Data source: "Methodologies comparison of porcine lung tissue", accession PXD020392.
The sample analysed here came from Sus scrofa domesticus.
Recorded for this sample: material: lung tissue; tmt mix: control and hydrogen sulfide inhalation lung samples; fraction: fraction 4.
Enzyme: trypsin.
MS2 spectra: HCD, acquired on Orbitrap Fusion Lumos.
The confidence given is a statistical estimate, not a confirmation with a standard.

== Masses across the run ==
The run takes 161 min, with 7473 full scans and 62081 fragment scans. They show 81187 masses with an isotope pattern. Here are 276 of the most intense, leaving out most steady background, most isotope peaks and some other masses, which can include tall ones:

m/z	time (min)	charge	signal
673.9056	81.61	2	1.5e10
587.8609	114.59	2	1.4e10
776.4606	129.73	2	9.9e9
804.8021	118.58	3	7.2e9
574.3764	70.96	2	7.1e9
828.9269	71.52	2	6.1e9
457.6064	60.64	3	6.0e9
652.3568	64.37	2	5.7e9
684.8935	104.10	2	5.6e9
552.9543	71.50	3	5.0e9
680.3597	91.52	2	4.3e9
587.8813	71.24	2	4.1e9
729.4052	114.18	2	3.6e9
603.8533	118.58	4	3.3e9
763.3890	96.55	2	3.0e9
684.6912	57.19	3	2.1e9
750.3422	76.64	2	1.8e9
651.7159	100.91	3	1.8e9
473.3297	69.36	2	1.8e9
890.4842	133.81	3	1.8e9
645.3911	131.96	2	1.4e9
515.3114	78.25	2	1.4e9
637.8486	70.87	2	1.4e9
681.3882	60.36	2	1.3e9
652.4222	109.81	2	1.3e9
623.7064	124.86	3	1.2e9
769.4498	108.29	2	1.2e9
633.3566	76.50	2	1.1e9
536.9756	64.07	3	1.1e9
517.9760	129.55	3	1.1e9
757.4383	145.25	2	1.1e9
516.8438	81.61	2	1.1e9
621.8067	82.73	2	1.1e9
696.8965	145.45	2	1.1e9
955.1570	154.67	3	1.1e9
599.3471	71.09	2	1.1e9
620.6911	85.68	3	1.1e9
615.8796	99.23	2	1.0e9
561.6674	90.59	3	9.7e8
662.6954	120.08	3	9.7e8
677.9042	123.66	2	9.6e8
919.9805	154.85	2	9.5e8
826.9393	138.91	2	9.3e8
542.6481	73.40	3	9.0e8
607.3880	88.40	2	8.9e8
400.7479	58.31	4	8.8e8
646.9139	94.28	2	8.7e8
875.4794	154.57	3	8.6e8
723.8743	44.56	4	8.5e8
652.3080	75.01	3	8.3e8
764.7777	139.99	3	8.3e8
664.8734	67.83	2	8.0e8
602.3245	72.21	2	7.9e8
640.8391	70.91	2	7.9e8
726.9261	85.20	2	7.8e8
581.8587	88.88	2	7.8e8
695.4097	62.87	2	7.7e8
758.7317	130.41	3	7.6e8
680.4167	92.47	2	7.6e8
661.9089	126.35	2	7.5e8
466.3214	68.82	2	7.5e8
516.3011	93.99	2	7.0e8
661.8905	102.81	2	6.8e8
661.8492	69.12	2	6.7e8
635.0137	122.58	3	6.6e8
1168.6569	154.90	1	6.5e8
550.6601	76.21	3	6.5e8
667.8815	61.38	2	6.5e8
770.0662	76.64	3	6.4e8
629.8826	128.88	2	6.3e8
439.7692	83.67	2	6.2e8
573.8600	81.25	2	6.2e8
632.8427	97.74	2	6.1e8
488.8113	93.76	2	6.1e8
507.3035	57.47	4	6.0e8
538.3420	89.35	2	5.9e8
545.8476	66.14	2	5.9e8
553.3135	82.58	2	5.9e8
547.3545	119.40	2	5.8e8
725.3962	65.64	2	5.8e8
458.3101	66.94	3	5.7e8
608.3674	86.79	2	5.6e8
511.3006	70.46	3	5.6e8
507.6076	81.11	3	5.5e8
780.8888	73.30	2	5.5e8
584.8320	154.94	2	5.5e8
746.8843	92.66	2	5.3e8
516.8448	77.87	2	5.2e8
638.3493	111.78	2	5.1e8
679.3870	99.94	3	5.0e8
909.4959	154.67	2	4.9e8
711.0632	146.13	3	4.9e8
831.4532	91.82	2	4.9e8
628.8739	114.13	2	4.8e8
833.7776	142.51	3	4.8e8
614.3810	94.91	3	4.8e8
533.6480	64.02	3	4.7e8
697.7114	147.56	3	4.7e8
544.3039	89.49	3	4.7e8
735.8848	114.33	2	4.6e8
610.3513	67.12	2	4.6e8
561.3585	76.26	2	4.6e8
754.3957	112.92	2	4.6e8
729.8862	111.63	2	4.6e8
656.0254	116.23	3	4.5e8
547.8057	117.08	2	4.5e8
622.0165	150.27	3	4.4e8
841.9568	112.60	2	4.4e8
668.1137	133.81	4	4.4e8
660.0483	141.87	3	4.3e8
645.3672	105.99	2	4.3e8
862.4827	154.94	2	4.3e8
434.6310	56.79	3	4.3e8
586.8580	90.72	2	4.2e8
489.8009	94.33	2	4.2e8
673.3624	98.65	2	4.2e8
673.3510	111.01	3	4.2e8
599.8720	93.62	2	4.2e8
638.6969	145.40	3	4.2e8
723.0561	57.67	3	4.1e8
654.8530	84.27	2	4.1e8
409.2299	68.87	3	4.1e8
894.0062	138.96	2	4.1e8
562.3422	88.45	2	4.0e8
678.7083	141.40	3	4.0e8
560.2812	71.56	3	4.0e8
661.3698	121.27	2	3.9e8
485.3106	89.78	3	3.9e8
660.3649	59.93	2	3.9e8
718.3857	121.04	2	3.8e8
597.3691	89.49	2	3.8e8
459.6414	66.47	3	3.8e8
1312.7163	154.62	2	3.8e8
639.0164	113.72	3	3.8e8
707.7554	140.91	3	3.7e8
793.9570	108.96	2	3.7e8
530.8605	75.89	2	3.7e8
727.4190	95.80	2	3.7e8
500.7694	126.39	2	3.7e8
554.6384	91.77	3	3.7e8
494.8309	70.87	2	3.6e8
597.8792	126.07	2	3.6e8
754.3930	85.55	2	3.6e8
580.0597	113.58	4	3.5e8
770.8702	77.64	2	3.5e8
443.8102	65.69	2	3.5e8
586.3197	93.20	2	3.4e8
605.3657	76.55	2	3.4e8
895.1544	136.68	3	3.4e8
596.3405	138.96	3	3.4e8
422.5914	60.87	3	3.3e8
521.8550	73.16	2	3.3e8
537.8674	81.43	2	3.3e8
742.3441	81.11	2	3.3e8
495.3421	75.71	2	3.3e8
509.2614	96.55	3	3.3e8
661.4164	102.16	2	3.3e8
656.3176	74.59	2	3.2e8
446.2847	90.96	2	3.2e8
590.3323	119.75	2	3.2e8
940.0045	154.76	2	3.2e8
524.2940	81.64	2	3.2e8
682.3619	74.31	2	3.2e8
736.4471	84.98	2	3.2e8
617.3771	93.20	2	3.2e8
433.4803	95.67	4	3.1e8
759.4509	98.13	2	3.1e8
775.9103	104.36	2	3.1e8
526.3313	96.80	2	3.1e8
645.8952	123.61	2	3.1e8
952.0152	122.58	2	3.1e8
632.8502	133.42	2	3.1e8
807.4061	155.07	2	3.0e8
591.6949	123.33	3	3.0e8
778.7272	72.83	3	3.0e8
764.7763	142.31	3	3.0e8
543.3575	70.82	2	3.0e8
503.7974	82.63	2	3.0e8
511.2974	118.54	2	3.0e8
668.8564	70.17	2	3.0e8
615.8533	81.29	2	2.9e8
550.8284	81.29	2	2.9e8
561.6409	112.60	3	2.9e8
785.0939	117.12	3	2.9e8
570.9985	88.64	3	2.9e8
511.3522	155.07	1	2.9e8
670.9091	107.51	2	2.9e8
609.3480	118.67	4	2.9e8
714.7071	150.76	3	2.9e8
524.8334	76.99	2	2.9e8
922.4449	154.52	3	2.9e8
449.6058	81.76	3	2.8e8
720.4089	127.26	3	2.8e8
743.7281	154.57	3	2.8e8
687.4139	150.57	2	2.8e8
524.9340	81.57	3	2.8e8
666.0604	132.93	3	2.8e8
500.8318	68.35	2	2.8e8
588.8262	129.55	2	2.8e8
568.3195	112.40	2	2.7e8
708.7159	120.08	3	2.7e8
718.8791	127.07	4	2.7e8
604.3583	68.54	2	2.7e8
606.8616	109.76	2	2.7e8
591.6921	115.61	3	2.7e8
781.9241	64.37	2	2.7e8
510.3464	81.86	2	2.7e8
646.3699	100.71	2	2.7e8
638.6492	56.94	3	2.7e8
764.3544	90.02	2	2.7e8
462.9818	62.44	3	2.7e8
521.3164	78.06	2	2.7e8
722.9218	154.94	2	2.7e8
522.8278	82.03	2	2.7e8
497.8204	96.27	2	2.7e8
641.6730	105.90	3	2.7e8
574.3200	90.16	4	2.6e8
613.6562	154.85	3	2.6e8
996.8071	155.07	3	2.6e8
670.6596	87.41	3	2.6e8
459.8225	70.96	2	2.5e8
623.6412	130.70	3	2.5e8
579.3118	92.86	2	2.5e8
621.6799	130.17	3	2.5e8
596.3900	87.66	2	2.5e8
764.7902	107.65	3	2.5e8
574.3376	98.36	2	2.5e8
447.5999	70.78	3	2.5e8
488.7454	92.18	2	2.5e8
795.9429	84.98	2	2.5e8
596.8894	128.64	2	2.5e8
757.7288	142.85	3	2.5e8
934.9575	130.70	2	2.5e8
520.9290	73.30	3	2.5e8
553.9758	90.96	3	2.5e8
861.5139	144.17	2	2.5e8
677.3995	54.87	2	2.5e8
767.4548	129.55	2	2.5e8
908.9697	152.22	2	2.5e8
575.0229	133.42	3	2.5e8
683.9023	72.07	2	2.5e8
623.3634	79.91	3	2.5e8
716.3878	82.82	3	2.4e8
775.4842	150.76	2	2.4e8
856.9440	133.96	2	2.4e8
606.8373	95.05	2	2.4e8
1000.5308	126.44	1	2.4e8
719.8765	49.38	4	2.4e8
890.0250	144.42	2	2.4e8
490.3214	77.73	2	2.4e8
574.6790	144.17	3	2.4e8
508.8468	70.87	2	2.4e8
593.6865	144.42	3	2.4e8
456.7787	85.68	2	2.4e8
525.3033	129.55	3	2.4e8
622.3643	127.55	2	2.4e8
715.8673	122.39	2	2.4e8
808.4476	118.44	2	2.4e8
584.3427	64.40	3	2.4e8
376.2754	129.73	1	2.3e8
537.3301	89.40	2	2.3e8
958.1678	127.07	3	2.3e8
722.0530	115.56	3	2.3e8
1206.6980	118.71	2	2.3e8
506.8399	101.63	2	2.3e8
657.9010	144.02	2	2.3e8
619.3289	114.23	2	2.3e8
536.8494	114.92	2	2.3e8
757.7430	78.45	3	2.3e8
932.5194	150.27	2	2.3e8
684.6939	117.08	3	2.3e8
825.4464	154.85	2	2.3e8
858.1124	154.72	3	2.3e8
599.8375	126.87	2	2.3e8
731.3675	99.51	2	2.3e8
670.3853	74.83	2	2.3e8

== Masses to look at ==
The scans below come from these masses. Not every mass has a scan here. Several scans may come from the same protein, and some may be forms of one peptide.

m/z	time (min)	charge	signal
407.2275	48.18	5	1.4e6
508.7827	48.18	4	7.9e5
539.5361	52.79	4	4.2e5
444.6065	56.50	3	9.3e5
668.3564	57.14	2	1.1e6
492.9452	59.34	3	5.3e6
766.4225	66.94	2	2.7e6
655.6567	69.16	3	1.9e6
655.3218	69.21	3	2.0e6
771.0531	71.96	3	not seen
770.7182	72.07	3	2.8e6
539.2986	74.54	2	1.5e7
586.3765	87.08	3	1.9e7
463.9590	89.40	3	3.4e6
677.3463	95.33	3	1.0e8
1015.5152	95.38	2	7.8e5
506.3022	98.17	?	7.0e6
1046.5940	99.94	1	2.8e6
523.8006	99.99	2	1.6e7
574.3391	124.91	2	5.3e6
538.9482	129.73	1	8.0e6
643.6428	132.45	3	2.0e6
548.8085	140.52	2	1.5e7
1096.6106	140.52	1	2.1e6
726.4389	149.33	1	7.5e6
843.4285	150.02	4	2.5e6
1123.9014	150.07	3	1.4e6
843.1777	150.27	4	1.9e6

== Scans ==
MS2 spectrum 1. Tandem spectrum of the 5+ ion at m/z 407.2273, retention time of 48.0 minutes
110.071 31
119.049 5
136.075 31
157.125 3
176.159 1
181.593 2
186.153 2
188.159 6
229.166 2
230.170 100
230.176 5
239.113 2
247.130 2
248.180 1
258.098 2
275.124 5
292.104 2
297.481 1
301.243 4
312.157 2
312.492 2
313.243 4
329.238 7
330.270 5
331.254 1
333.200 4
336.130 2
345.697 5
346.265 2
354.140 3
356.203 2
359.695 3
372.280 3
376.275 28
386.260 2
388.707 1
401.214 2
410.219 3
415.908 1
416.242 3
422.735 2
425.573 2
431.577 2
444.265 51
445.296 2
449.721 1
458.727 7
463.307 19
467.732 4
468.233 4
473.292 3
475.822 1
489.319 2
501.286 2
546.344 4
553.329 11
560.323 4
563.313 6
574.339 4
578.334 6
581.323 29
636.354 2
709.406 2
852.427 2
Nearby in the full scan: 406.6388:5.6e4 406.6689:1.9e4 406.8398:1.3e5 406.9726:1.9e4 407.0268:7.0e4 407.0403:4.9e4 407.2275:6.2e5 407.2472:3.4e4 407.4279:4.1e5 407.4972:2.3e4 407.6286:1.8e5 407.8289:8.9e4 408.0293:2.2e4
Annotation: y1 +K[TMT6plex] (376.275) | y2 +S (463.307) | y3 +D (578.334) | b1 +[TMT6plex]-V (329.238) | b2 +D (444.265) | b3 +H (581.323) | b4^2 +H (359.695) | b5^2 +T (410.219) | b6^2 +D (467.732) | b6^3 (312.157) | y2-H2O (445.296) | y3-H2O (560.323) | b3-H2O (563.313) | b5-H2O^2 (401.214) | b6-H2O^2 (458.727) | a1 (301.243) | a3 (553.329) | int(HT) (239.113) | int(HH-CO) (247.130) | int(HH) (275.124) | int(HTD-H2O) (336.130) | int(HTD) (354.140) | int(DK[TMT6plex]) (473.292) | int(TDK[TMT6plex]) (574.339) | int(DK[TMT6plex]Y) (636.354) | H immonium (110.071) | Y immonium (136.075) | cleaved tag (230.170) | b6^3 iso1 (312.492) | b6^2 iso1 (468.233)
Proposed peptide: [TMT6plex]-VDHHTDK[TMT6plex]YDSK[TMT6plex]
Certainty: 0.99
Source protein: Coagulation factor XIII A chain (F13A1, A0A8D0SF31)

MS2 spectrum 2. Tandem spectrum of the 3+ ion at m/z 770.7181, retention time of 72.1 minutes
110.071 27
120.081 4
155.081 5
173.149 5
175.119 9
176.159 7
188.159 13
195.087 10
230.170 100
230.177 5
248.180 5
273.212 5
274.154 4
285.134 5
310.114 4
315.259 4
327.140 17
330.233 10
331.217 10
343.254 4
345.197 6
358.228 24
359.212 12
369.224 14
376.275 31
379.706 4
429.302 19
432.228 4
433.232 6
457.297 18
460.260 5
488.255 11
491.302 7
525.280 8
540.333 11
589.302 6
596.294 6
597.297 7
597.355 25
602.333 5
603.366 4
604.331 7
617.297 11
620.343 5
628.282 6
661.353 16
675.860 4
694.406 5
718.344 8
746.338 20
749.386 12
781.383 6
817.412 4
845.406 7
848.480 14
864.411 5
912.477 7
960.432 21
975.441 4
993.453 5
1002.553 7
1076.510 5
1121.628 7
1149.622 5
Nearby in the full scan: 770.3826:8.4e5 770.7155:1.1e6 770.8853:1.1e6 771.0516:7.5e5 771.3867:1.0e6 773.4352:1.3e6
Annotation: y1 +K[TMT6plex] (376.275) | y2 +D (491.302) | y3 +E (620.343) | y4 +E (749.386) | y5 +D (864.411) | y6 +E (993.453) | y7^2 +K[TMT6plex] (675.860) | b1 +[TMT6plex]-E (359.212) | b2 +E (488.255) | b3 +E (617.297) | b4 +E (746.338) | b5 +V (845.406) | b6 +D (960.432) | b9^2 +K[TMT6plex]ED (781.383) | y3-H2O (602.333) | y6-H2O (975.441) | a1 (331.217) | a2 (460.260) | a3 (589.302) | a4 (718.344) | a5 (817.412) | cleaved tag (230.170)
Proposed peptide: [TMT6plex]-EEEEVDK[TMT6plex]EDEEDK[TMT6plex]
Certainty: 0.99
Source protein: Calreticulin (CALR, P28491)

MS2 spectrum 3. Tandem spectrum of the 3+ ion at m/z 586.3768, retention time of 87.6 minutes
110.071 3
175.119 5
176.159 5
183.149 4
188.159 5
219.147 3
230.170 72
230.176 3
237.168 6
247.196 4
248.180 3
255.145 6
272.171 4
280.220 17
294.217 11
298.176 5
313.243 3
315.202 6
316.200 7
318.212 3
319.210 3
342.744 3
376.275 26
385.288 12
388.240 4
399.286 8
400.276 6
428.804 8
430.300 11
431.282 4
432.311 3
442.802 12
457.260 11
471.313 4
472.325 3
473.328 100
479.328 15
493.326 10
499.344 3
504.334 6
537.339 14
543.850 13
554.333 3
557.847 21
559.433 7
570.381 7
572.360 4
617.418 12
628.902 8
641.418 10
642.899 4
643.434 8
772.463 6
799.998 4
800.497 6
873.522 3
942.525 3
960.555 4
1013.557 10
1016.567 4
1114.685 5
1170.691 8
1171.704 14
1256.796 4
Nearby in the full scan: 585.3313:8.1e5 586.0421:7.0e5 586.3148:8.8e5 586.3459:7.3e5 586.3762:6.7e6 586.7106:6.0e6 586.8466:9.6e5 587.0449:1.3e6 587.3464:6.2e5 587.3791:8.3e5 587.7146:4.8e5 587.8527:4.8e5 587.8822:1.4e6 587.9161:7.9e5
Annotation: y1 +K[TMT6plex] (376.275) | y2 +P (473.328) | y2^2 (237.168) | y4 +GI (643.434) | y6 +TE (873.522) | y7 +S (960.555) | y9 +PL (1170.691) | b1^2 +[TMT6plex]-K[TMT6plex] (294.217) | b2^2 +P (342.744) | b3^2 +L (399.286) | b4^2 +S (442.802) | b5^2 +T (493.326) | b6 +E (1114.685) | b6^2 (557.847) | b7 +G (1171.704) | b8^2 +I (642.899) | a1 (559.433) | int(PLS) (298.176) | cleaved tag (230.170)
Proposed peptide: [TMT6plex]-K[TMT6plex]PLSTEGIPK[TMT6plex]
Certainty: 0.99
Source protein: Coagulation factor XIII A chain (F13A1, A0A8D0SF31)

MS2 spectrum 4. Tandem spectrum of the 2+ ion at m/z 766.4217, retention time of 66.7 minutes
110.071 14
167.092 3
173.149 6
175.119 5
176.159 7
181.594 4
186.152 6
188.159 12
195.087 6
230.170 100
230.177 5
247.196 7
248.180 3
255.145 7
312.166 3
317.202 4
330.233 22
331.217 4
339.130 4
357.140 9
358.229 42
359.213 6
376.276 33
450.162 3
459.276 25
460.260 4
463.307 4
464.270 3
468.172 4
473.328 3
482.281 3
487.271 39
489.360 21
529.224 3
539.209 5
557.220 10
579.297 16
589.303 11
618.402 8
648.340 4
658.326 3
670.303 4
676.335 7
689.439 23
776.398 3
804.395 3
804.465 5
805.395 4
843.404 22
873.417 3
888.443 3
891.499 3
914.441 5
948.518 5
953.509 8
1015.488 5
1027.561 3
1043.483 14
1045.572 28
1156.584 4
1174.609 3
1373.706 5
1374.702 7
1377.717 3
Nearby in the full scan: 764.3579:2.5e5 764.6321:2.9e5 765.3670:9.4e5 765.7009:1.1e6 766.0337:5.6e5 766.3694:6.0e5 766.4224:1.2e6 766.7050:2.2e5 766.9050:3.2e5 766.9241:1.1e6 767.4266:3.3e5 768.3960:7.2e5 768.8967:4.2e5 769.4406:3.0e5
Annotation: y1 +K[TMT6plex] (376.276) | y2 +I (489.360) | y3 +E (618.402) | y4 +A (689.439) | y5 +D (804.465) | y6 +S (891.499) | y7 +G (948.518) | y8 +P (1045.572) | y9 +E (1174.609) | b1 +[TMT6plex]-Q (358.229) | b2 +E (487.271) | b6 (843.404) | b7 +A (914.441) | b8 +E (1043.483) | y8-H2O (1027.561) | y9-NH3^2 (579.297) | a1 (330.233) | a2 (459.276) | a8 (1015.488) | int(PGSD) (357.140) | int(PGSDAE) (557.220) | cleaved tag (230.170)
Proposed peptide: [TMT6plex]-QEPGSDAEIK[TMT6plex]
Certainty: 0.99
Source protein: Phospholipid hydroperoxide glutathione peroxidase (GPX4, P36968)
Looks chimeric with: [TMT6plex]-ETESQSM[Oxidation]EEEK[TMT6plex]AEGHV [z=3] - y2 (255.145) | y3 (312.166) | b2 (460.260) | b3 (589.303) | b4 (676.335) | b5 (804.395)

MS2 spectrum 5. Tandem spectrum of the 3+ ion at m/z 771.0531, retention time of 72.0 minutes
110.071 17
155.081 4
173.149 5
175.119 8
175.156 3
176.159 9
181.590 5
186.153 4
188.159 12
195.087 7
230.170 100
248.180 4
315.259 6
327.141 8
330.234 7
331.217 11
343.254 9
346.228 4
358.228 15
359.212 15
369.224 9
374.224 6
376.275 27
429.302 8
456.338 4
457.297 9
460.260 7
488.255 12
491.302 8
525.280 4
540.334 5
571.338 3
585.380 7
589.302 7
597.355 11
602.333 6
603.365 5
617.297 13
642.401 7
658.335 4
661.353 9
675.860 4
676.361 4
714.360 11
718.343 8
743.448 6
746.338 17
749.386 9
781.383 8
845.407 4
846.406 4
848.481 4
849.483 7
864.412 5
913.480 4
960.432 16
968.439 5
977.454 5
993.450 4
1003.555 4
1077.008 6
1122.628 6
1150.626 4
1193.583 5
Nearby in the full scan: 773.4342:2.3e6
Annotation: y1 +K[TMT6plex] (376.275) | y2 +D (491.302) | y4 +EE (749.386) | y5 +D (864.412) | y6 +E (993.450) | y7^2 +K[TMT6plex] (675.860) | b1 +[TMT6plex]-E (359.212) | b2 +E (488.255) | b3 +E (617.297) | b4 +E (746.338) | b5 +V (845.407) | b6 +D (960.432) | b9^2 +K[TMT6plex]ED (781.383) | y3-H2O (602.333) | y5-H2O (846.406) | a1 (331.217) | a2 (460.260) | a3 (589.302) | a4 (718.343) | cleaved tag (230.170) | y7^2 iso1 (676.361)
Proposed peptide: [TMT6plex]-EEEEVDK[TMT6plex]EDEEDK[TMT6plex] isolated at M+1
Certainty: 0.99
Source protein: Calreticulin (CALR, P28491)

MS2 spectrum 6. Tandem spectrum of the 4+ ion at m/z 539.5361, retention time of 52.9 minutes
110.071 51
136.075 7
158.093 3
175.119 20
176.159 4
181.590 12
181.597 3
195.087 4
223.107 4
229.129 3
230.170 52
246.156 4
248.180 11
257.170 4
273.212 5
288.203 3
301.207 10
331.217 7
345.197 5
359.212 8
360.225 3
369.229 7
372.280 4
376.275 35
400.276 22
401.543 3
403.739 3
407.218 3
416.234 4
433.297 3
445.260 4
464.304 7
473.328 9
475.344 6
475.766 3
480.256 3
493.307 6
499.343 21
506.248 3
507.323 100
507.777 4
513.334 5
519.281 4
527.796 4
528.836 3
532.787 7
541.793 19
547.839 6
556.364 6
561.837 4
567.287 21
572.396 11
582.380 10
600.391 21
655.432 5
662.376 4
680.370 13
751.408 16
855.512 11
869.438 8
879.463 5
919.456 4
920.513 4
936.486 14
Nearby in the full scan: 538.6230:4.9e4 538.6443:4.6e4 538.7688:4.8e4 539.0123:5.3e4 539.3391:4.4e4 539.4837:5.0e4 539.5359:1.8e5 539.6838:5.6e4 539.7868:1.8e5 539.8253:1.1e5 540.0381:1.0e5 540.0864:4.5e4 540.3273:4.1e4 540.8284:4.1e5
Annotation: y1 +R (175.119) | y2 +A (246.156) | y4 +YA (480.256) | y5 +S (567.287) | y6 +L (680.370) | y7 +A (751.408) | y8 +Q (879.463) | y9 +G (936.486) | b1 +[TMT6plex]-A (301.207) | b2 +V (400.276) | b3 +V (499.343) | b4 +T (600.391) | b5^2 +H (369.229) | b9^2 (541.793) | b10^3 +H (407.218) | y1-NH3 (158.093) | y2-NH3 (229.129) | y9-NH3 (919.456) | b4-H2O (582.380) | b5-H2O^2 (360.225) | b6-H2O^2 (403.739) | b8-H2O^2 (475.766) | b9-H2O^2 (532.787) | a1 (273.212) | a2 (372.280) | a4 (572.396) | int(HG) (195.087) | H immonium (110.071) | Y immonium (136.075) | cleaved tag (230.170)
Proposed peptide: [TMT6plex]-AVVTHSSGNHGQALSYAAR
Certainty: 0.99
Source protein: L-serine ammonia-lyase (SRR, A0A8D2CB38)

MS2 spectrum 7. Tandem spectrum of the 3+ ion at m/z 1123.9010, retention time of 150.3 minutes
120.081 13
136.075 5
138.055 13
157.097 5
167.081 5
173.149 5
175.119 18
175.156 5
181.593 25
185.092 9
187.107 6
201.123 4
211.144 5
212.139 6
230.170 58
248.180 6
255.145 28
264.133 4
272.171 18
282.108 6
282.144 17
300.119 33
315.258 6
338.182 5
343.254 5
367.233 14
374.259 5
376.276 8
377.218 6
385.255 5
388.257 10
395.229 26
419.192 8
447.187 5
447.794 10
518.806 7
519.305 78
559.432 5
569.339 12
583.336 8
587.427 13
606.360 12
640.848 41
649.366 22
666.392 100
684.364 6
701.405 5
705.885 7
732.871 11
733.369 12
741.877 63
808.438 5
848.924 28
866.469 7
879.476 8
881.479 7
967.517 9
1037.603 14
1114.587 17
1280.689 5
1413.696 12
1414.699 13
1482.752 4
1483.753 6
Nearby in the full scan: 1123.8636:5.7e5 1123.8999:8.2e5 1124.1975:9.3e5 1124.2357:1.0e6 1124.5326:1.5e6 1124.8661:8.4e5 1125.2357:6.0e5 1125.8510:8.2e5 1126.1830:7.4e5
Annotation: y1 +R (175.119) | y2 +P (272.171) | y3 +L (385.255) | y5 +PS (569.339) | y6 +P (666.392) | y8 +AE (866.469) | y9 +T (967.517) | y10 +F (1114.587) | y13 +PSD (1413.696) | b1 +[TMT6plex]-K[TMT6plex] (587.427) | b3^2 +TS (388.257) | b5 +FD (1037.603) | b5^2 (519.305) | b6^2 +Q (583.336) | b7 +D (1280.689) | b7^2 (640.848) | b8^2 +S (684.364) | b9 +D (1482.752) | b9^2 (741.877) | b11^2 +VD (848.924) | y2-NH3 (255.145) | y6-NH3 (649.366) | b9-H2O^2 (732.871) | b9-NH3^2 (733.369) | a1 (559.432) | int(PS-CO) (157.097) | int(PS-H2O) (167.081) | int(PS) (185.092) | int(SL) (201.123) | int(LP) (211.144) | int(PPS-H2O) (264.133) | int(PSD-H2O) (282.108) | int(PPS) (282.144) | int(PSD) (300.119) | int(PPSL) (395.229) | int(FPSD) (447.187) | F immonium (120.081) | cleaved tag (230.170) | y13 iso1 (1414.699) | b9 iso1 (1483.753)
Proposed peptide: [TMT6plex]-K[TMT6plex]TSFDQDSDVDLFPSDFTAEPPSLPR
Certainty: 0.99
Source protein: DNA topoisomerase 2 (TOP2B, A0A4X1UIY2)

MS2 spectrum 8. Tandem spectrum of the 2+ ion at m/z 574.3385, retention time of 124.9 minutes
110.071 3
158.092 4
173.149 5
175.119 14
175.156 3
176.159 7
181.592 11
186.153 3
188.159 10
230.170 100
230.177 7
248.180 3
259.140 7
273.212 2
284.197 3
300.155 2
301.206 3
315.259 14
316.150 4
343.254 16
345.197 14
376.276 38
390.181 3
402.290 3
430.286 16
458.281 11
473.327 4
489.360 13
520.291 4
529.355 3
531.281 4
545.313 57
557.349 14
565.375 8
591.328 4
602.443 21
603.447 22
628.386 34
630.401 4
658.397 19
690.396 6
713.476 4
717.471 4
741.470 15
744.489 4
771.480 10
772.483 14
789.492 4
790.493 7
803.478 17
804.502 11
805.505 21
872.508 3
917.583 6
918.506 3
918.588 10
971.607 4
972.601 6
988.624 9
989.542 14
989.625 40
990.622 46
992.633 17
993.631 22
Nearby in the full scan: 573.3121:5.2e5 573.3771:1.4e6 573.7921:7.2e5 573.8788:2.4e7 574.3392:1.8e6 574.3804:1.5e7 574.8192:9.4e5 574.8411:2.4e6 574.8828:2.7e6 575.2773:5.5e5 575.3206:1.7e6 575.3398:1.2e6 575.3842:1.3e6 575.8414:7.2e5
Annotation: y1 +R (175.119) | y4 +LMT (520.291) | y5 +A (591.328) | y6 +V (690.396) | y7 +I (803.478) | b1 +[TMT6plex]-D (345.197) | b2 +I (458.281) | b3 +V (557.349) | b4 +A (628.386) | b5 +L (741.470) | b6 +M (872.508) | y1-NH3 (158.092) | y2-NH3 (259.140) | y3-NH3 (390.181) | a2 (430.286) | a3 (529.355) | a5 (713.476) | int(IVA) (284.197) | cleaved tag (230.170)
Proposed peptide: [TMT6plex]-DIVALMTR
Certainty: 0.99
Source protein: DNA topoisomerase 2 (TOP2B, A0A4X1UIY2)

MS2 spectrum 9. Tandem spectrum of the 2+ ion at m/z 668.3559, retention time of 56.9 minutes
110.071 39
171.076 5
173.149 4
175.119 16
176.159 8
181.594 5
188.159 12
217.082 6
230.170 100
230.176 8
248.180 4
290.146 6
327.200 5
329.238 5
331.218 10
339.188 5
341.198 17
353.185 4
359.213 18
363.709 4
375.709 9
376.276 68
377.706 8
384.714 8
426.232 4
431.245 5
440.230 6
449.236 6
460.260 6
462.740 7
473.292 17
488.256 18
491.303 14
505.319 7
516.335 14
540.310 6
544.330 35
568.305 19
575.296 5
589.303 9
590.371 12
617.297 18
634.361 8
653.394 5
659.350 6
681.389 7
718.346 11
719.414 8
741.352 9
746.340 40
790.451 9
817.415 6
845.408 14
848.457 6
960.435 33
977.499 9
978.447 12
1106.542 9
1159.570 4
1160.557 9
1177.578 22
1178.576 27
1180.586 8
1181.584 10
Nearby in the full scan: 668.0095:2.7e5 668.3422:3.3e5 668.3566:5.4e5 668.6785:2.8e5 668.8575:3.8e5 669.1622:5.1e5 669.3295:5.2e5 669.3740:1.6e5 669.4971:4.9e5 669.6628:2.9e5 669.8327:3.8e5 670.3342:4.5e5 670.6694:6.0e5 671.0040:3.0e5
Relative to scan 2, this peptide measures about 974.44 Da lighter. The peaks in common include scan 2's b1, b2, b3, b4, b5, b6, y1 and y2.
Annotation: y1 +K[TMT6plex] (376.276) | y2 +D (491.303) | y3 +V (590.371) | y4 +E (719.414) | y5 +E (848.457) | y6 +E (977.499) | b1 +[TMT6plex]-E (359.213) | b2 +E (488.256) | b3 +E (617.297) | b4 +E (746.340) | b5 +V (845.408) | b6 +D (960.435) | y2-H2O (473.292) | a1 (331.218) | a2 (460.260) | a3 (589.303) | a4 (718.346) | a5 (817.415) | p-H2O^2 (659.350) | cleaved tag (230.170)
Proposed peptide: [TMT6plex]-EEEEVDK[TMT6plex]
Certainty: 0.99
Source protein: Calreticulin (CALR, P28491)

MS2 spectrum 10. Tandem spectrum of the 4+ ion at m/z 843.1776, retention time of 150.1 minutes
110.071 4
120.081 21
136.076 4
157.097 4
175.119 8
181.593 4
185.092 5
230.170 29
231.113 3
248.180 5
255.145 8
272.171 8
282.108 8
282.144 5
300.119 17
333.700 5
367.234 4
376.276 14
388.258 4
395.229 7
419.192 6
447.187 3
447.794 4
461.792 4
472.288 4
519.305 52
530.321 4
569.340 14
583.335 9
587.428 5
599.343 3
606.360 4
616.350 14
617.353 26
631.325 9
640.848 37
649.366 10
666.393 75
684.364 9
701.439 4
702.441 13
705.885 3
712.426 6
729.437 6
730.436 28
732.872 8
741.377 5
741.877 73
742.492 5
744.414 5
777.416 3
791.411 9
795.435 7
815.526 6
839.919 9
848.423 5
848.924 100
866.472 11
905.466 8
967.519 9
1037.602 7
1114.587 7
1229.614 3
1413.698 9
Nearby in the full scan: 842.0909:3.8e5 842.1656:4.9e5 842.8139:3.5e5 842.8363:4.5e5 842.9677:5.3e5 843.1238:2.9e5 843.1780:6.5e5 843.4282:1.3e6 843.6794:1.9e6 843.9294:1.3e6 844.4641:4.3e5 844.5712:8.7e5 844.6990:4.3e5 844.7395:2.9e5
The same neutral mass as scan 7, in a different charge state and at about the same time. The peaks in common include that scan's y1, y2, y5, y6, y8, y9, y10 and y13.
Annotation: y1 +R (175.119) | y2 +P (272.171) | y4 +SL (472.288) | y5 +P (569.340) | y6 +P (666.393) | y6^2 (333.700) | y7 +E (795.435) | y8 +A (866.472) | y9 +T (967.519) | y10 +F (1114.587) | y11 +D (1229.614) | y13 +PS (1413.698) | b1 +[TMT6plex]-K[TMT6plex] (587.428) | b3^2 +TS (388.258) | b4^2 +F (461.792) | b5 +D (1037.602) | b5^2 (519.305) | b6^2 +Q (583.335) | b7^2 +D (640.848) | b8^2 +S (684.364) | b9^2 +D (741.877) | b10^2 +V (791.411) | b11^2 +D (848.924) | b12^2 +L (905.466) | y2-NH3 (255.145) | y6-NH3 (649.366) | b9-H2O^2 (732.872) | b11-H2O^2 (839.919) | int(PS-CO) (157.097) | int(PS) (185.092) | int(PSD-H2O) (282.108) | int(PPS) (282.144) | int(PSD) (300.119) | int(PPSL) (395.229) | int(FPSD) (447.187) | F immonium (120.081) | cleaved tag (230.170)
Proposed peptide: [TMT6plex]-K[TMT6plex]TSFDQDSDVDLFPSDFTAEPPSLPR
Certainty: 0.99
Source protein: DNA topoisomerase 2 (TOP2B, A0A4X1UIY2)

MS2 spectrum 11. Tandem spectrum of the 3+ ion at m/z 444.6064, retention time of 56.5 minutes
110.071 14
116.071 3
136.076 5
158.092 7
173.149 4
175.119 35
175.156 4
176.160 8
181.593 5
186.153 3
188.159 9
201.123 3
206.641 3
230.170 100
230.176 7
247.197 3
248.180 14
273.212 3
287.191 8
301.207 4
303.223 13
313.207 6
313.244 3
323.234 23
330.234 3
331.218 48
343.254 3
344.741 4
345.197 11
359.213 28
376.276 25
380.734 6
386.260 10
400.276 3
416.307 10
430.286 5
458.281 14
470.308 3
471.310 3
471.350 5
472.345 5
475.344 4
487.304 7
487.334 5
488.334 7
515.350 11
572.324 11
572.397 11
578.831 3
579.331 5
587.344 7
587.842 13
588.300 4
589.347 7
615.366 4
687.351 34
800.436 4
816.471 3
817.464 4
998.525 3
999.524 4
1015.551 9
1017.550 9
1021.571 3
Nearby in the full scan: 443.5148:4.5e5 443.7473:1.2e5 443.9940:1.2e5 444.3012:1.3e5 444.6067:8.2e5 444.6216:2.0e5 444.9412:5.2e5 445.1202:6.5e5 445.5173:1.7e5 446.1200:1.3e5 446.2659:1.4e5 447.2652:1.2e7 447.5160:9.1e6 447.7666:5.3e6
Annotation: y1 +R (175.119) | y3^2 +LK[TMT6plex] (323.234) | y6^2 +VND (487.304) | b1 +[TMT6plex]-E (359.213) | b2 +V (458.281) | b3 +N (572.324) | b4 +D (687.351) | b5 +L (800.436) | y1-NH3 (158.092) | y2-NH3 (515.350) | a1 (331.218) | a2 (430.286) | cleaved tag (230.170)
Proposed peptide: [TMT6plex]-EVNDLK[TMT6plex]R
Certainty: 0.95
Source protein: DNA topoisomerase 2 (TOP2B, A0A4X1UIY2)

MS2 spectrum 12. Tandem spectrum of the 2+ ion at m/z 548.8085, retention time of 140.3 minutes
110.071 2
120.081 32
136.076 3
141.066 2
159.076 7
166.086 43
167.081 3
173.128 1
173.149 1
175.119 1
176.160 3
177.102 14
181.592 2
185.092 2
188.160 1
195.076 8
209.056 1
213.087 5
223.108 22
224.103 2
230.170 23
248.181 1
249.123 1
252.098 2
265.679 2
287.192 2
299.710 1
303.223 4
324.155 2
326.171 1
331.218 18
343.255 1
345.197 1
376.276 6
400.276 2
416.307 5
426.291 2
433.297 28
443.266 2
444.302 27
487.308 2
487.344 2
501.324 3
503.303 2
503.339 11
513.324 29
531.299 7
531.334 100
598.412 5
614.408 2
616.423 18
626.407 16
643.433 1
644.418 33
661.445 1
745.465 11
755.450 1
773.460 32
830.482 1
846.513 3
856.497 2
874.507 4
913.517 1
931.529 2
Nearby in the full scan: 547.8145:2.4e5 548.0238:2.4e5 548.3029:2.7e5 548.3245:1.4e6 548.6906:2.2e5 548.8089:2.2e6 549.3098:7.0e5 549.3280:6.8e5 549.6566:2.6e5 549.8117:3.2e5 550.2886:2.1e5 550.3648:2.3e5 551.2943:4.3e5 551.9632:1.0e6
Annotation: y1 +F (166.086) | y2 +G (223.108) | y3 +T (324.155) | b1 +[TMT6plex]-T (331.218) | b2 +L (444.302) | b3 +S (531.334) | b4 +I (644.418) | b5 +E (773.460) | b6 +T (874.507) | b7 +G (931.529) | b2-H2O (426.291) | b3-H2O (513.324) | b4-H2O (626.407) | b5-H2O (755.450) | b6-H2O (856.497) | b7-H2O (913.517) | a1 (303.223) | a2 (416.307) | a3 (503.339) | a4 (616.423) | a5 (745.465) | a6 (846.513) | int(TG-H2O) (141.066) | int(TG) (159.076) | F immonium (120.081) | cleaved tag (230.170)
Proposed peptide: [TMT6plex]-TLSIETGF
Certainty: 0.99
Source protein: ATP-dependent 6-phosphofructokinase (A0A480UKG5)

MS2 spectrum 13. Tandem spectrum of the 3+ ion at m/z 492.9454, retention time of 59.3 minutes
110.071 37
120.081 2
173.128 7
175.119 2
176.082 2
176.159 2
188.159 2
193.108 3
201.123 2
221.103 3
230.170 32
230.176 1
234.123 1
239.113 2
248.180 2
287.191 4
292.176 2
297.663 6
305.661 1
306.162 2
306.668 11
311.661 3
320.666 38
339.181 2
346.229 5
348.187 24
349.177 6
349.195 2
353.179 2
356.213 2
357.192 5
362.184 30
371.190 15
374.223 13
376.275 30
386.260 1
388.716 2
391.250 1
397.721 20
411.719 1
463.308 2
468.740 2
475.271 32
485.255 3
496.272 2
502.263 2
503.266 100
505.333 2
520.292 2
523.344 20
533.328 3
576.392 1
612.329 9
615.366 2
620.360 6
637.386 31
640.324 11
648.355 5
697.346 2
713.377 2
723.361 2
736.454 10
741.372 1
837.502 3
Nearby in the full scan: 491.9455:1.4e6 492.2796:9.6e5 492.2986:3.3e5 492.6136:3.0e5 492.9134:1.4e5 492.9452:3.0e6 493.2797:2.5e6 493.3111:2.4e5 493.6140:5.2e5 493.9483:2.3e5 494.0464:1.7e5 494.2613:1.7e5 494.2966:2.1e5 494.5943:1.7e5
Annotation: y1 +K[TMT6plex] (376.275) | y2 +F (523.344) | y3 +N (637.386) | y4 +V (736.454) | y5 +T (837.502) | b1 +[TMT6plex]-G (287.191) | b2 +S (374.223) | b3 +E (503.266) | b4 +H (640.324) | b4^2 (320.666) | b5 +T (741.372) | b5^2 (371.190) | y2-H2O (505.333) | y3-NH3 (620.360) | b2-H2O (356.213) | b3-H2O (485.255) | b4-H2O^2 (311.661) | b5-H2O (723.361) | b5-H2O^2 (362.184) | b6-H2O^2 (411.719) | b7-H2O^2 (468.740) | a2 (346.229) | a3 (475.271) | a4 (612.329) | a5 (713.377) | int(TV-CO) (173.128) | int(TV) (201.123) | int(HT-H2O) (221.103) | int(HT) (239.113) | H immonium (110.071) | F immonium (120.081) | cleaved tag (230.170)
Proposed peptide: [TMT6plex]-GSEHTVNFK[TMT6plex]
Certainty: 0.99
Source protein: Carbonic anhydrase-related protein (CA8, A0A8D1MS66)

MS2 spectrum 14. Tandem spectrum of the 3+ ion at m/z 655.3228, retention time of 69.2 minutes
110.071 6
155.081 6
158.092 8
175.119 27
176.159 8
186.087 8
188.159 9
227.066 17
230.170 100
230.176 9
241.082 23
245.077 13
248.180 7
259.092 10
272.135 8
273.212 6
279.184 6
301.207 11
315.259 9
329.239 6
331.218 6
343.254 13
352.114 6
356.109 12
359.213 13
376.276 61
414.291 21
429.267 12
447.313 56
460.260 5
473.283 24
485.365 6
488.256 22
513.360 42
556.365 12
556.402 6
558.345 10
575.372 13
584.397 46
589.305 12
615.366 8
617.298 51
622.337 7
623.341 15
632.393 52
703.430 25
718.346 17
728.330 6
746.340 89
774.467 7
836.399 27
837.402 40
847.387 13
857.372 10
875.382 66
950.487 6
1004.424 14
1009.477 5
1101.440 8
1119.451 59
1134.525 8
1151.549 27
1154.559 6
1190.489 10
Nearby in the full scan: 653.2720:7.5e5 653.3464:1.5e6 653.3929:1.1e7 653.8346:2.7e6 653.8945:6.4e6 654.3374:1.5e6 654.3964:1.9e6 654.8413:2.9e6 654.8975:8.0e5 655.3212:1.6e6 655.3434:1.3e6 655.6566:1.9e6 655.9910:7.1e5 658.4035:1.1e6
Annotation: y1 +K[TMT6plex] (376.276) | y2 +A (447.313) | y3 +Q (575.372) | y4 +G (632.393) | y5 +A (703.430) | y6 +A (774.467) | b1 +[TMT6plex]-E (359.213) | b2 +E (488.256) | b3 +E (617.298) | b4 +E (746.340) | b5 +E (875.382) | b6 +E (1004.424) | b7 +D (1119.451) | b8 +A (1190.489) | y3-NH3 (558.345) | y4-NH3 (615.366) | b4-H2O (728.330) | b5-H2O (857.372) | b7-H2O (1101.440) | a1 (331.218) | a2 (460.260) | a3 (589.305) | a4 (718.346) | a5 (847.387) | int(GQ-CO) (158.092) | int(GQ) (186.087) | int(ED-H2O) (227.066) | int(EE-H2O) (241.082) | int(ED) (245.077) | int(EE) (259.092) | cleaved tag (230.170)
Proposed peptide: [TMT6plex]-EEEEEEDAAAGQAK[TMT6plex]
Certainty: 0.99
Source protein: Calreticulin (CALR, P28491)

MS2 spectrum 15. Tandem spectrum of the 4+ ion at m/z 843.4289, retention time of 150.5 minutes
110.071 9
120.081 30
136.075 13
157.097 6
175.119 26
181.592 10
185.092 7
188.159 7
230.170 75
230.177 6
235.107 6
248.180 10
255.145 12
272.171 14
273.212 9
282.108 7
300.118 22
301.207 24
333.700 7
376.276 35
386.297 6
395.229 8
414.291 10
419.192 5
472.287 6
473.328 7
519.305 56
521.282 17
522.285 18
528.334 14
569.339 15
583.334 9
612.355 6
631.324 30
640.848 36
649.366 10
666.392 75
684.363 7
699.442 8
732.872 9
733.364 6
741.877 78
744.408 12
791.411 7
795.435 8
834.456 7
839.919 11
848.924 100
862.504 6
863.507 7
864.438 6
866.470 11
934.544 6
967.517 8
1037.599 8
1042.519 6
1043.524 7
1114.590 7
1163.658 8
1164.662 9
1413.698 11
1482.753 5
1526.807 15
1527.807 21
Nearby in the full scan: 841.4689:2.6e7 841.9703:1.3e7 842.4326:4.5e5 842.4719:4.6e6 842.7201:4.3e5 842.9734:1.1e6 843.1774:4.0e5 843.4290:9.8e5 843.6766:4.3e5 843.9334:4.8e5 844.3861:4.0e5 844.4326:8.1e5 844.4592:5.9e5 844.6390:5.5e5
Annotation: y1 +R (175.119) | y2 +P (272.171) | y4 +SL (472.287) | y5 +P (569.339) | y6 +P (666.392) | y6^2 (333.700) | y7 +E (795.435) | y8 +A (866.470) | y9 +T (967.517) | y10 +F (1114.590) | y13 +PSD (1413.698) | b5 (1037.599) | b5^2 (519.305) | b6^2 +Q (583.334) | b7^2 +D (640.848) | b8^2 +S (684.363) | b9 +D (1482.753) | b9^2 (741.877) | b10^2 +V (791.411) | b11^2 +D (848.924) | y2-NH3 (255.145) | y6-NH3 (649.366) | b9-H2O^2 (732.872) | b9-NH3^2 (733.364) | b11-H2O^2 (839.919) | int(PS-CO) (157.097) | int(PS) (185.092) | int(SF) (235.107) | int(PSD-H2O) (282.108) | int(PSD) (300.118) | int(PPSL) (395.229) | F immonium (120.081) | cleaved tag (230.170)
Proposed peptide: [TMT6plex]-K[TMT6plex]TSFDQDSDVDLFPSDFTAEPPSLPR isolated at M+1
Certainty: 0.99
Source protein: DNA topoisomerase 2 (TOP2B, A0A4X1UIY2)

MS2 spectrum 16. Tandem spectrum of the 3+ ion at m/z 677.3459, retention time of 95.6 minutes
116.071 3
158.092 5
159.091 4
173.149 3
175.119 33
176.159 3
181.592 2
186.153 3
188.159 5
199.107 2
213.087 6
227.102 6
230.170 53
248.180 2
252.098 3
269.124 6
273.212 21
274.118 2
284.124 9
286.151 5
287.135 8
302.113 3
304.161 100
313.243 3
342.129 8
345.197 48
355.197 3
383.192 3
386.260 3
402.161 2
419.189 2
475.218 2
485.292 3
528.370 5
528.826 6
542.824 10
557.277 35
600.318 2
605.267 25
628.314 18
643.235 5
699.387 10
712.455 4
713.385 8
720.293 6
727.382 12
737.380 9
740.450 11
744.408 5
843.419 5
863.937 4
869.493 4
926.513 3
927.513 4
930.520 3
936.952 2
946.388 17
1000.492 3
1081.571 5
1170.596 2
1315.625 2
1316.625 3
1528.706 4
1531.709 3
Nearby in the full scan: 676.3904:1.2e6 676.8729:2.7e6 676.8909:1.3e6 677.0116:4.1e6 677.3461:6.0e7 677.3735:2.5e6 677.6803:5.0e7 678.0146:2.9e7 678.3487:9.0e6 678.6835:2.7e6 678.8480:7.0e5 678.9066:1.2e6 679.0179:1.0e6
Annotation: y1 +R (175.119) | y2 +E (304.161) | y3 +D (419.189) | y4 +W (605.267) | y5 +D (720.293) | y7 +PE (946.388) | y10^2 +AVK[TMT6plex] (737.380) | y12^2 +PD (843.419) | b1 +[TMT6plex]-D (345.197) | b3 +PD (557.277) | b4 +A (628.314) | b5 +V (727.382) | b6^2 +K[TMT6plex] (542.824) | b9^2 +PED (713.385) | b11^2 +WD (863.937) | y1-NH3 (158.092) | y2-H2O (286.151) | y2-NH3 (287.135) | y3-NH3 (402.161) | a4 (600.318) | a5 (699.387) | int(PE-CO) (199.107) | int(PD) (213.087) | int(PE) (227.102) | int(DW-CO) (274.118) | int(PDA) (284.124) | int(DW) (302.113) | int(PED) (342.129) | int(PDAV) (383.192) | int(AVK[TMT6plex]) (528.370) | int(PEDWD) (643.235) | int(PDAVK[TMT6plex]) (740.450) | W immonium (159.091) | cleaved tag (230.170)
Proposed peptide: [TMT6plex]-DPDAVK[TMT6plex]PEDWDER
Certainty: 0.99
Source protein: Calreticulin (CALR, P28491)

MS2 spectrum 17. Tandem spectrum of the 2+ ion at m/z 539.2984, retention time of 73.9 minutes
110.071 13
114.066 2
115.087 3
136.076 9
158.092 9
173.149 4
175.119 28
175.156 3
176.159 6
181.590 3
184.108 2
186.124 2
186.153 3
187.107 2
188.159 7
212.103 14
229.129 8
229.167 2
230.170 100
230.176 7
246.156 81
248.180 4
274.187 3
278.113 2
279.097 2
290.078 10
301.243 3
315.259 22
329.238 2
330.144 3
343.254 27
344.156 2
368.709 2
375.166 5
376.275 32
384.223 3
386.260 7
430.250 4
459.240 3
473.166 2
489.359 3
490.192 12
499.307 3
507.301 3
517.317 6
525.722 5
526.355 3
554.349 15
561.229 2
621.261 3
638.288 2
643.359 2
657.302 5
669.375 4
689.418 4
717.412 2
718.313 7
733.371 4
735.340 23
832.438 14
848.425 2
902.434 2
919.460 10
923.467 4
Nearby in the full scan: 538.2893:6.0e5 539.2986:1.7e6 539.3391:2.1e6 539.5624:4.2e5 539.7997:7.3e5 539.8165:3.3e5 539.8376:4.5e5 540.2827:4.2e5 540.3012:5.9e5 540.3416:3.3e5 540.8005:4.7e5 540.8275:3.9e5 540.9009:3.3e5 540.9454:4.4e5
Annotation: y1 +R (175.119) | y2 +A (246.156) | y5 +NYD (638.288) | y6 +P (735.340) | b1 +[TMT6plex]-L (343.254) | b3 +PN (554.349) | b4 +Y (717.412) | b5 +D (832.438) | y1-NH3 (158.092) | y2-NH3 (229.129) | y3-NH3 (344.156) | y5-NH3 (621.261) | y6-NH3 (718.313) | a1 (315.259) | a3 (526.355) | a4 (689.418) | int(PN-CO) (184.108) | int(PN) (212.103) | int(NY) (278.113) | int(YD) (279.097) | int(PNY) (375.166) | int(PNYD) (490.192) | int(PNYDA) (561.229) | Y immonium (136.076) | cleaved tag (230.170)
Proposed peptide: [TMT6plex]-LPNYDAR
Certainty: 0.99
Source protein: DNA topoisomerase 2 (TOP2B, A0A4X1UIY2)

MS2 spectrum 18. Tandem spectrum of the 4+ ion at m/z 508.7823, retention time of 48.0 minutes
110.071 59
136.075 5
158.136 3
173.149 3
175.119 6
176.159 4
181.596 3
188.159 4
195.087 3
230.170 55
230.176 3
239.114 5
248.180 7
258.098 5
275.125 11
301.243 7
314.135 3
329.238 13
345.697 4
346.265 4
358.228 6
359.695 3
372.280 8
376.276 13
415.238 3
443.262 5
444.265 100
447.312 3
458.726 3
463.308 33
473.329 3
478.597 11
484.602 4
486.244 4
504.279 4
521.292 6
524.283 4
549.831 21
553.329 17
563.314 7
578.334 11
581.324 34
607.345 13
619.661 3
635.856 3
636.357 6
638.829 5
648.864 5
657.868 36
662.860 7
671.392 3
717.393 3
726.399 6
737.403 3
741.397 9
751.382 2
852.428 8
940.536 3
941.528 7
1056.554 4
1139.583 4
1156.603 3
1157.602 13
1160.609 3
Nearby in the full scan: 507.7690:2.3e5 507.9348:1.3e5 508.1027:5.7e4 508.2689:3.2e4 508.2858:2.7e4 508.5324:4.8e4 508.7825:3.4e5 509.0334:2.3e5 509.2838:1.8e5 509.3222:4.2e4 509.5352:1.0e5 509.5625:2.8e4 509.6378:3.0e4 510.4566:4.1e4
The same neutral mass as scan 1, at another charge and at about the same time. Shared peaks include that scan's b1, b2, b3, b4^2, y1, y2 and y3.
Annotation: y1 +K[TMT6plex] (376.276) | y2 +S (463.308) | y3 +D (578.334) | y4 +Y (741.397) | y5^2 +K[TMT6plex] (549.831) | y6^2 +D (607.345) | y7^2 +T (657.868) | y8^2 +H (726.399) | y8^3 (484.602) | b1 +[TMT6plex]-V (329.238) | b2 +D (444.265) | b3 +H (581.324) | b4^2 +H (359.695) | y7-H2O^2 (648.864) | y8-H2O^2 (717.393) | b3-H2O (563.314) | b6-H2O^2 (458.726) | a1 (301.243) | a3 (553.329) | p-H2O^4 (504.279) | int(HT) (239.114) | int(HH) (275.125) | int(DK[TMT6plex]Y) (636.357) | int(TDK[TMT6plex]Y) (737.403) | int(DK[TMT6plex]YD) (751.382) | H immonium (110.071) | Y immonium (136.075) | cleaved tag (230.170)
Proposed peptide: [TMT6plex]-VDHHTDK[TMT6plex]YDSK[TMT6plex]
Certainty: 0.99
Source protein: Coagulation factor XIII A chain (F13A1, A0A8D0SF31)

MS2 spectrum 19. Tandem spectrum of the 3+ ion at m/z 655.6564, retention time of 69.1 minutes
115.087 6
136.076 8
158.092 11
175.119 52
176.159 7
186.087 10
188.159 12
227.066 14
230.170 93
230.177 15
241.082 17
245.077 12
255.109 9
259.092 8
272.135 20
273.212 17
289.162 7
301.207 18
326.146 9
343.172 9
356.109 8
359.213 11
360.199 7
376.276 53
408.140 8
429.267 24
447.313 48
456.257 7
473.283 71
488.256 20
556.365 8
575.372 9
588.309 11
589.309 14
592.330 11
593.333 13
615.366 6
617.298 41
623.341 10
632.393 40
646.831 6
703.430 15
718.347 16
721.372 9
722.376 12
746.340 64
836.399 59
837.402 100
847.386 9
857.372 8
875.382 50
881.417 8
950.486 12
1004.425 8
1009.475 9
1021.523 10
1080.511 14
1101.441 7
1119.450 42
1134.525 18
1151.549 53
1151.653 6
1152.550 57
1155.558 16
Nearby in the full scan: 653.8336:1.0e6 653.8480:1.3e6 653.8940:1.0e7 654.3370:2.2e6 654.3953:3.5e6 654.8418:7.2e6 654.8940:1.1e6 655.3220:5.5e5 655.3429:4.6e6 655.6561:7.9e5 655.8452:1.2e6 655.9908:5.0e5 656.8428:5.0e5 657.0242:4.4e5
Annotation: y1 +K[TMT6plex] (376.276) | y2 +A (447.313) | y3 +Q (575.372) | y4 +G (632.393) | y5 +A (703.430) | b1 +[TMT6plex]-E (359.213) | b2 +E (488.256) | b3 +E (617.298) | b4 +E (746.340) | b5 +E (875.382) | b6 +E (1004.425) | b7 +D (1119.450) | y4-NH3 (615.366) | b5-H2O (857.372) | b7-H2O (1101.441) | a3 (589.309) | a4 (718.347) | a5 (847.386) | cleaved tag (230.170)
Proposed peptide: [TMT6plex]-EEEEEEDAAAGQAK[TMT6plex] isolated at M+1
Certainty: 0.99
Source protein: Calreticulin (CALR, P28491)

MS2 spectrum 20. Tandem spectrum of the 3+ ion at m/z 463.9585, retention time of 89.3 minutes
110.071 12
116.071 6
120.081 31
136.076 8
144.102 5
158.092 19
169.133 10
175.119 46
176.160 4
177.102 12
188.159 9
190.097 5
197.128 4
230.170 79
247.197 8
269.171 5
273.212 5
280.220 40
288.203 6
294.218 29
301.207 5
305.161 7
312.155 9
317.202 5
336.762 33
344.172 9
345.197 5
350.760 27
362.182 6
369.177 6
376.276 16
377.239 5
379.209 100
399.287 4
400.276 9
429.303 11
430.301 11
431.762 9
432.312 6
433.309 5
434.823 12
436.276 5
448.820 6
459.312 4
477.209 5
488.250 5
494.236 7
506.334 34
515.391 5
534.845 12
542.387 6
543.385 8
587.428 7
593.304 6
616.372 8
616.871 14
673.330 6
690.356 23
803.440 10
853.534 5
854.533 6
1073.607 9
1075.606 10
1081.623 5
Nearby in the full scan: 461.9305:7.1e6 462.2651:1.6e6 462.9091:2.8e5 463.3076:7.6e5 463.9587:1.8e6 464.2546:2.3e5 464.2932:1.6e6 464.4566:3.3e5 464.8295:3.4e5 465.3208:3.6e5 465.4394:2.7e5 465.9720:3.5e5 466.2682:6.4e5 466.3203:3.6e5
Annotation: y1 +R (175.119) | y3 +GF (379.209) | y4 +N[Deamidated] (494.236) | y5 +V (593.304) | y6 +P (690.356) | y7 +L (803.440) | b1 +[TMT6plex]-K[TMT6plex] (587.428) | b1^2 (294.218) | b2^2 +L (350.760) | b3^2 +P (399.287) | b4^2 +V (448.820) | b5^2 +N[Deamidated] (506.334) | b6^2 +G (534.845) | y1-NH3 (158.092) | y2-NH3 (305.161) | y3-NH3 (362.182) | y4-NH3 (477.209) | y6-NH3 (673.330) | int(PV-CO) (169.133) | int(PV) (197.128) | int(PVN[Deamidated]) (312.155) | int(PVN[Deamidated]G) (369.177) | F immonium (120.081) | cleaved tag (230.170)
Proposed peptide: [TMT6plex]-K[TMT6plex]LPVN[Deamidated]GFR
Certainty: 0.99
Source protein: DNA topoisomerase 2 (TOP2B, A0A4X1UIY2)

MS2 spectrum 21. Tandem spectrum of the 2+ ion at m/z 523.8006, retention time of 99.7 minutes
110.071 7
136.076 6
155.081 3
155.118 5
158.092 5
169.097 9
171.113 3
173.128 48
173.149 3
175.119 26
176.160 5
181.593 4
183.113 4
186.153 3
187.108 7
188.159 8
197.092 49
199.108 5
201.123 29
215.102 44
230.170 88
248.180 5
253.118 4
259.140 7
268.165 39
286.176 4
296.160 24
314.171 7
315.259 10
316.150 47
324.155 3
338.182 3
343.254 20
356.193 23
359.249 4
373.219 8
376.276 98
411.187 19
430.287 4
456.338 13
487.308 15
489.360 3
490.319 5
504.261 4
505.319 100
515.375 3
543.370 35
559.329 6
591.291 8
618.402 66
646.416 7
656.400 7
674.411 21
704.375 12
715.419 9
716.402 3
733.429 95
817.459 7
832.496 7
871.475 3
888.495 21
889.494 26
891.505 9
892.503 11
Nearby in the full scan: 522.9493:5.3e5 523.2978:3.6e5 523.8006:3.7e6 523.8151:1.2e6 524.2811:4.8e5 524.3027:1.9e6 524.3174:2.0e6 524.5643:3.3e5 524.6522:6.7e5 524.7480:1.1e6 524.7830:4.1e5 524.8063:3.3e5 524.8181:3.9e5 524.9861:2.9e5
Annotation: y1 +K[TMT6plex] (376.276) | y2 +E (505.319) | y3 +L (618.402) | y4 +D (733.429) | y5 +V (832.496) | b2 +[Acetyl]-AT (215.102) | b3 +V (314.171) | y1-NH3 (359.249) | y2-H2O (487.308) | y4-H2O (715.419) | y4-NH3 (716.402) | b2-H2O (197.092) | b3-H2O (296.160) | b4-H2O (411.187) | a2 (187.108) | a3 (286.176) | int(TV-CO) (173.128) | int(TV-H2O) (183.113) | int(TV) (201.123) | int(TVD) (316.150) | cleaved tag (230.170)
Proposed peptide: [Acetyl]-ATVDLEK[TMT6plex]
Certainty: 0.99
Source protein: ATP-dependent 6-phosphofructokinase (A0A480UKG5)

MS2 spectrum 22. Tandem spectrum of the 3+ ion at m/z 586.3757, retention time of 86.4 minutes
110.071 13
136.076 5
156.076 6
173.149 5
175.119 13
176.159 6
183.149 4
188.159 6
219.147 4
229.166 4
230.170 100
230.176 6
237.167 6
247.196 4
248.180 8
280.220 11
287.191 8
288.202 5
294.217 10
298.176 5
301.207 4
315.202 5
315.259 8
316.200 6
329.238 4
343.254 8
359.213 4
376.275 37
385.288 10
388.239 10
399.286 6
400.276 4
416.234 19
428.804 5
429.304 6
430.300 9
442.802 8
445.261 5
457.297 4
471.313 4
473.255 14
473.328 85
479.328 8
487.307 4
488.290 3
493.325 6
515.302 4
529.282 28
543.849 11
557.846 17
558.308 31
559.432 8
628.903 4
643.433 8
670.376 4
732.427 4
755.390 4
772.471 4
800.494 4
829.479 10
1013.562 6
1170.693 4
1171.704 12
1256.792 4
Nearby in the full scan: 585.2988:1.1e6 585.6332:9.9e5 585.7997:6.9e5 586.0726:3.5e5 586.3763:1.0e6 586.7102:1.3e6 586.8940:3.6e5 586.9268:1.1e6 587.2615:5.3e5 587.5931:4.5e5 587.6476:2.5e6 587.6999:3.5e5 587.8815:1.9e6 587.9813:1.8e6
Same precursor as scan 3. Shared peaks include that scan's b5^2, b6^2, b7, y1, y2, y2^2, y4 and y9.
Annotation: y1 +K[TMT6plex] (376.275) | y2 +P (473.328) | y2^2 (237.167) | y4 +GI (643.433) | y5 +E (772.471) | y9 (1170.693) | b1^2 +[TMT6plex]-K[TMT6plex] (294.217) | b3^2 +PL (399.286) | b4^2 +S (442.802) | b5^2 +T (493.325) | b6^2 +E (557.846) | b7 +G (1171.704) | a1 (559.432) | int(PLS) (298.176) | cleaved tag (230.170)
Proposed peptide: [TMT6plex]-K[TMT6plex]PLSTEGIPK[TMT6plex]
Certainty: 0.99
Source protein: Coagulation factor XIII A chain (F13A1, A0A8D0SF31)

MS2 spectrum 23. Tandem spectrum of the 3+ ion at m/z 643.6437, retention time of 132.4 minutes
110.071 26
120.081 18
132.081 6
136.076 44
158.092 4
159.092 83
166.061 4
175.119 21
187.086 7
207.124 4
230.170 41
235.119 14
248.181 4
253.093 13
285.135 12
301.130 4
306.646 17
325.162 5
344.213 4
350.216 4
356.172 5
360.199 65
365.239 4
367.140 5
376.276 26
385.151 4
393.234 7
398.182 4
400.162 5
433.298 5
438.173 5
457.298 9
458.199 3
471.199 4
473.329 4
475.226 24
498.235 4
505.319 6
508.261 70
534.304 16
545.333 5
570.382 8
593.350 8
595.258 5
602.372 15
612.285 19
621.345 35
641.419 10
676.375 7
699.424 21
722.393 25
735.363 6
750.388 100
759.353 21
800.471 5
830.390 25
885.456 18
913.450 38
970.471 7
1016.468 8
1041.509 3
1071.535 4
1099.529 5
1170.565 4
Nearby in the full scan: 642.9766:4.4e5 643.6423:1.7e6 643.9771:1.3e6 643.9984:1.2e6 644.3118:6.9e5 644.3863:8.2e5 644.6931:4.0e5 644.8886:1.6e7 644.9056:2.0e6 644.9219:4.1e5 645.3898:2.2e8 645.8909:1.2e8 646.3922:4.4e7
Annotation: y1 +R (175.119) | y3 +GQ (360.199) | y4 +D (475.226) | y5 +H (612.285) | y5^2 (306.646) | y6 +F (759.353) | y7 +A (830.390) | y8 +W (1016.468) | b1 +[TMT6plex]-Y (393.234) | b2 +D (508.261) | b3 +L (621.345) | b4 +E (750.388) | b5 +Y (913.450) | b6 +W (1099.529) | b7 +A (1170.565) | y1-NH3 (158.092) | y4-NH3 (458.199) | y5-NH3 (595.258) | a1 (365.239) | a3 (593.350) | a4 (722.393) | a5 (885.456) | a6 (1071.535) | int(HD) (253.093) | int(FH) (285.135) | int(AFH) (356.172) | int(FHD) (400.162) | int(HDGQ) (438.173) | int(AFHD) (471.199) | H immonium (110.071) | F immonium (120.081) | Y immonium (136.076) | W immonium (159.092) | cleaved tag (230.170)
Proposed peptide: [TMT6plex]-YDLEYWAFHDGQR
Certainty: 0.99
Source protein: Tripartite motif containing 14 (TRIM14, A0A5G2RJE9)

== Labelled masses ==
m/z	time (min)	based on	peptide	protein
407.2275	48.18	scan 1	[TMT6plex]-VDHHTDK[TMT6plex]YDSK[TMT6plex]	F13A1
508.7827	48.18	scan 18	[TMT6plex]-VDHHTDK[TMT6plex]YDSK[TMT6plex]	F13A1
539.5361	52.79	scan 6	[TMT6plex]-AVVTHSSGNHGQALSYAAR	SRR
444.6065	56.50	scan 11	[TMT6plex]-EVNDLK[TMT6plex]R	TOP2B
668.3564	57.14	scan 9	[TMT6plex]-EEEEVDK[TMT6plex]	CALR
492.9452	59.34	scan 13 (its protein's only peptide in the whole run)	[TMT6plex]-GSEHTVNFK[TMT6plex]	CA8 (rests on one peptide)
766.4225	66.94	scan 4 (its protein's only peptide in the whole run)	[TMT6plex]-QEPGSDAEIK[TMT6plex]	GPX4 (rests on one peptide)
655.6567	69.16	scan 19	[TMT6plex]-EEEEEEDAAAGQAK[TMT6plex] isolated at M+1	CALR
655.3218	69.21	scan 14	[TMT6plex]-EEEEEEDAAAGQAK[TMT6plex]	CALR
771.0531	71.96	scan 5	[TMT6plex]-EEEEVDK[TMT6plex]EDEEDK[TMT6plex] isolated at M+1	CALR
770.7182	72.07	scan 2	[TMT6plex]-EEEEVDK[TMT6plex]EDEEDK[TMT6plex]	CALR
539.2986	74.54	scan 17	[TMT6plex]-LPNYDAR	TOP2B
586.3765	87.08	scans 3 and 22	[TMT6plex]-K[TMT6plex]PLSTEGIPK[TMT6plex]	F13A1
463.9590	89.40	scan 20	[TMT6plex]-K[TMT6plex]LPVN[Deamidated]GFR	TOP2B
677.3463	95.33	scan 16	[TMT6plex]-DPDAVK[TMT6plex]PEDWDER	CALR
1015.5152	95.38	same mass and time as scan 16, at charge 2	[TMT6plex]-DPDAVK[TMT6plex]PEDWDER	CALR
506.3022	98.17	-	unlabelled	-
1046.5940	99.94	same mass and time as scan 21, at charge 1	[Acetyl]-ATVDLEK[TMT6plex]	ATP-dependent 6-phosphofructokinase (A0A480UKG5)
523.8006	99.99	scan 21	[Acetyl]-ATVDLEK[TMT6plex]	ATP-dependent 6-phosphofructokinase (A0A480UKG5)
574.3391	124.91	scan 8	[TMT6plex]-DIVALMTR	TOP2B
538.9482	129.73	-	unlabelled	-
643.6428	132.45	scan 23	[TMT6plex]-YDLEYWAFHDGQR	TRIM14
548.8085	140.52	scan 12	[TMT6plex]-TLSIETGF	ATP-dependent 6-phosphofructokinase (A0A480UKG5)
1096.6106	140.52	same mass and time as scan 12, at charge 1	[TMT6plex]-TLSIETGF	ATP-dependent 6-phosphofructokinase (A0A480UKG5)
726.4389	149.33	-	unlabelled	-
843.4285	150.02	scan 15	[TMT6plex]-K[TMT6plex]TSFDQDSDVDLFPSDFTAEPPSLPR isolated at M+1	TOP2B
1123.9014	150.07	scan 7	[TMT6plex]-K[TMT6plex]TSFDQDSDVDLFPSDFTAEPPSLPR	TOP2B
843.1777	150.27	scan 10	[TMT6plex]-K[TMT6plex]TSFDQDSDVDLFPSDFTAEPPSLPR	TOP2B

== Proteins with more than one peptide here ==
- Scans 1, 3, 18 and 22: 2 peptides of Coagulation factor XIII A chain (F13A1, A0A8D0SF31). These scans cover residues 66-76 and 508-517 of its 774 residues.
- Scans 2, 5, 9, 14, 16 and 19: 4 peptides of Calreticulin (CALR, P28491). These scans cover residues 210-222, 378-390 and 401-414 of its 417 residues.
- Scans 7, 8, 10, 11, 15, 17 and 20: 5 peptides of DNA topoisomerase 2 (TOP2B, A0A4X1UIY2). These scans cover residues 259-266, 286-293, 889-895, 1176-1182 and 1575-1600 of its 1626 residues.
- Scans 12 and 21: 2 peptides of ATP-dependent 6-phosphofructokinase (A0A480UKG5). These scans cover residues 2-8 and 773-780 of its 780 residues.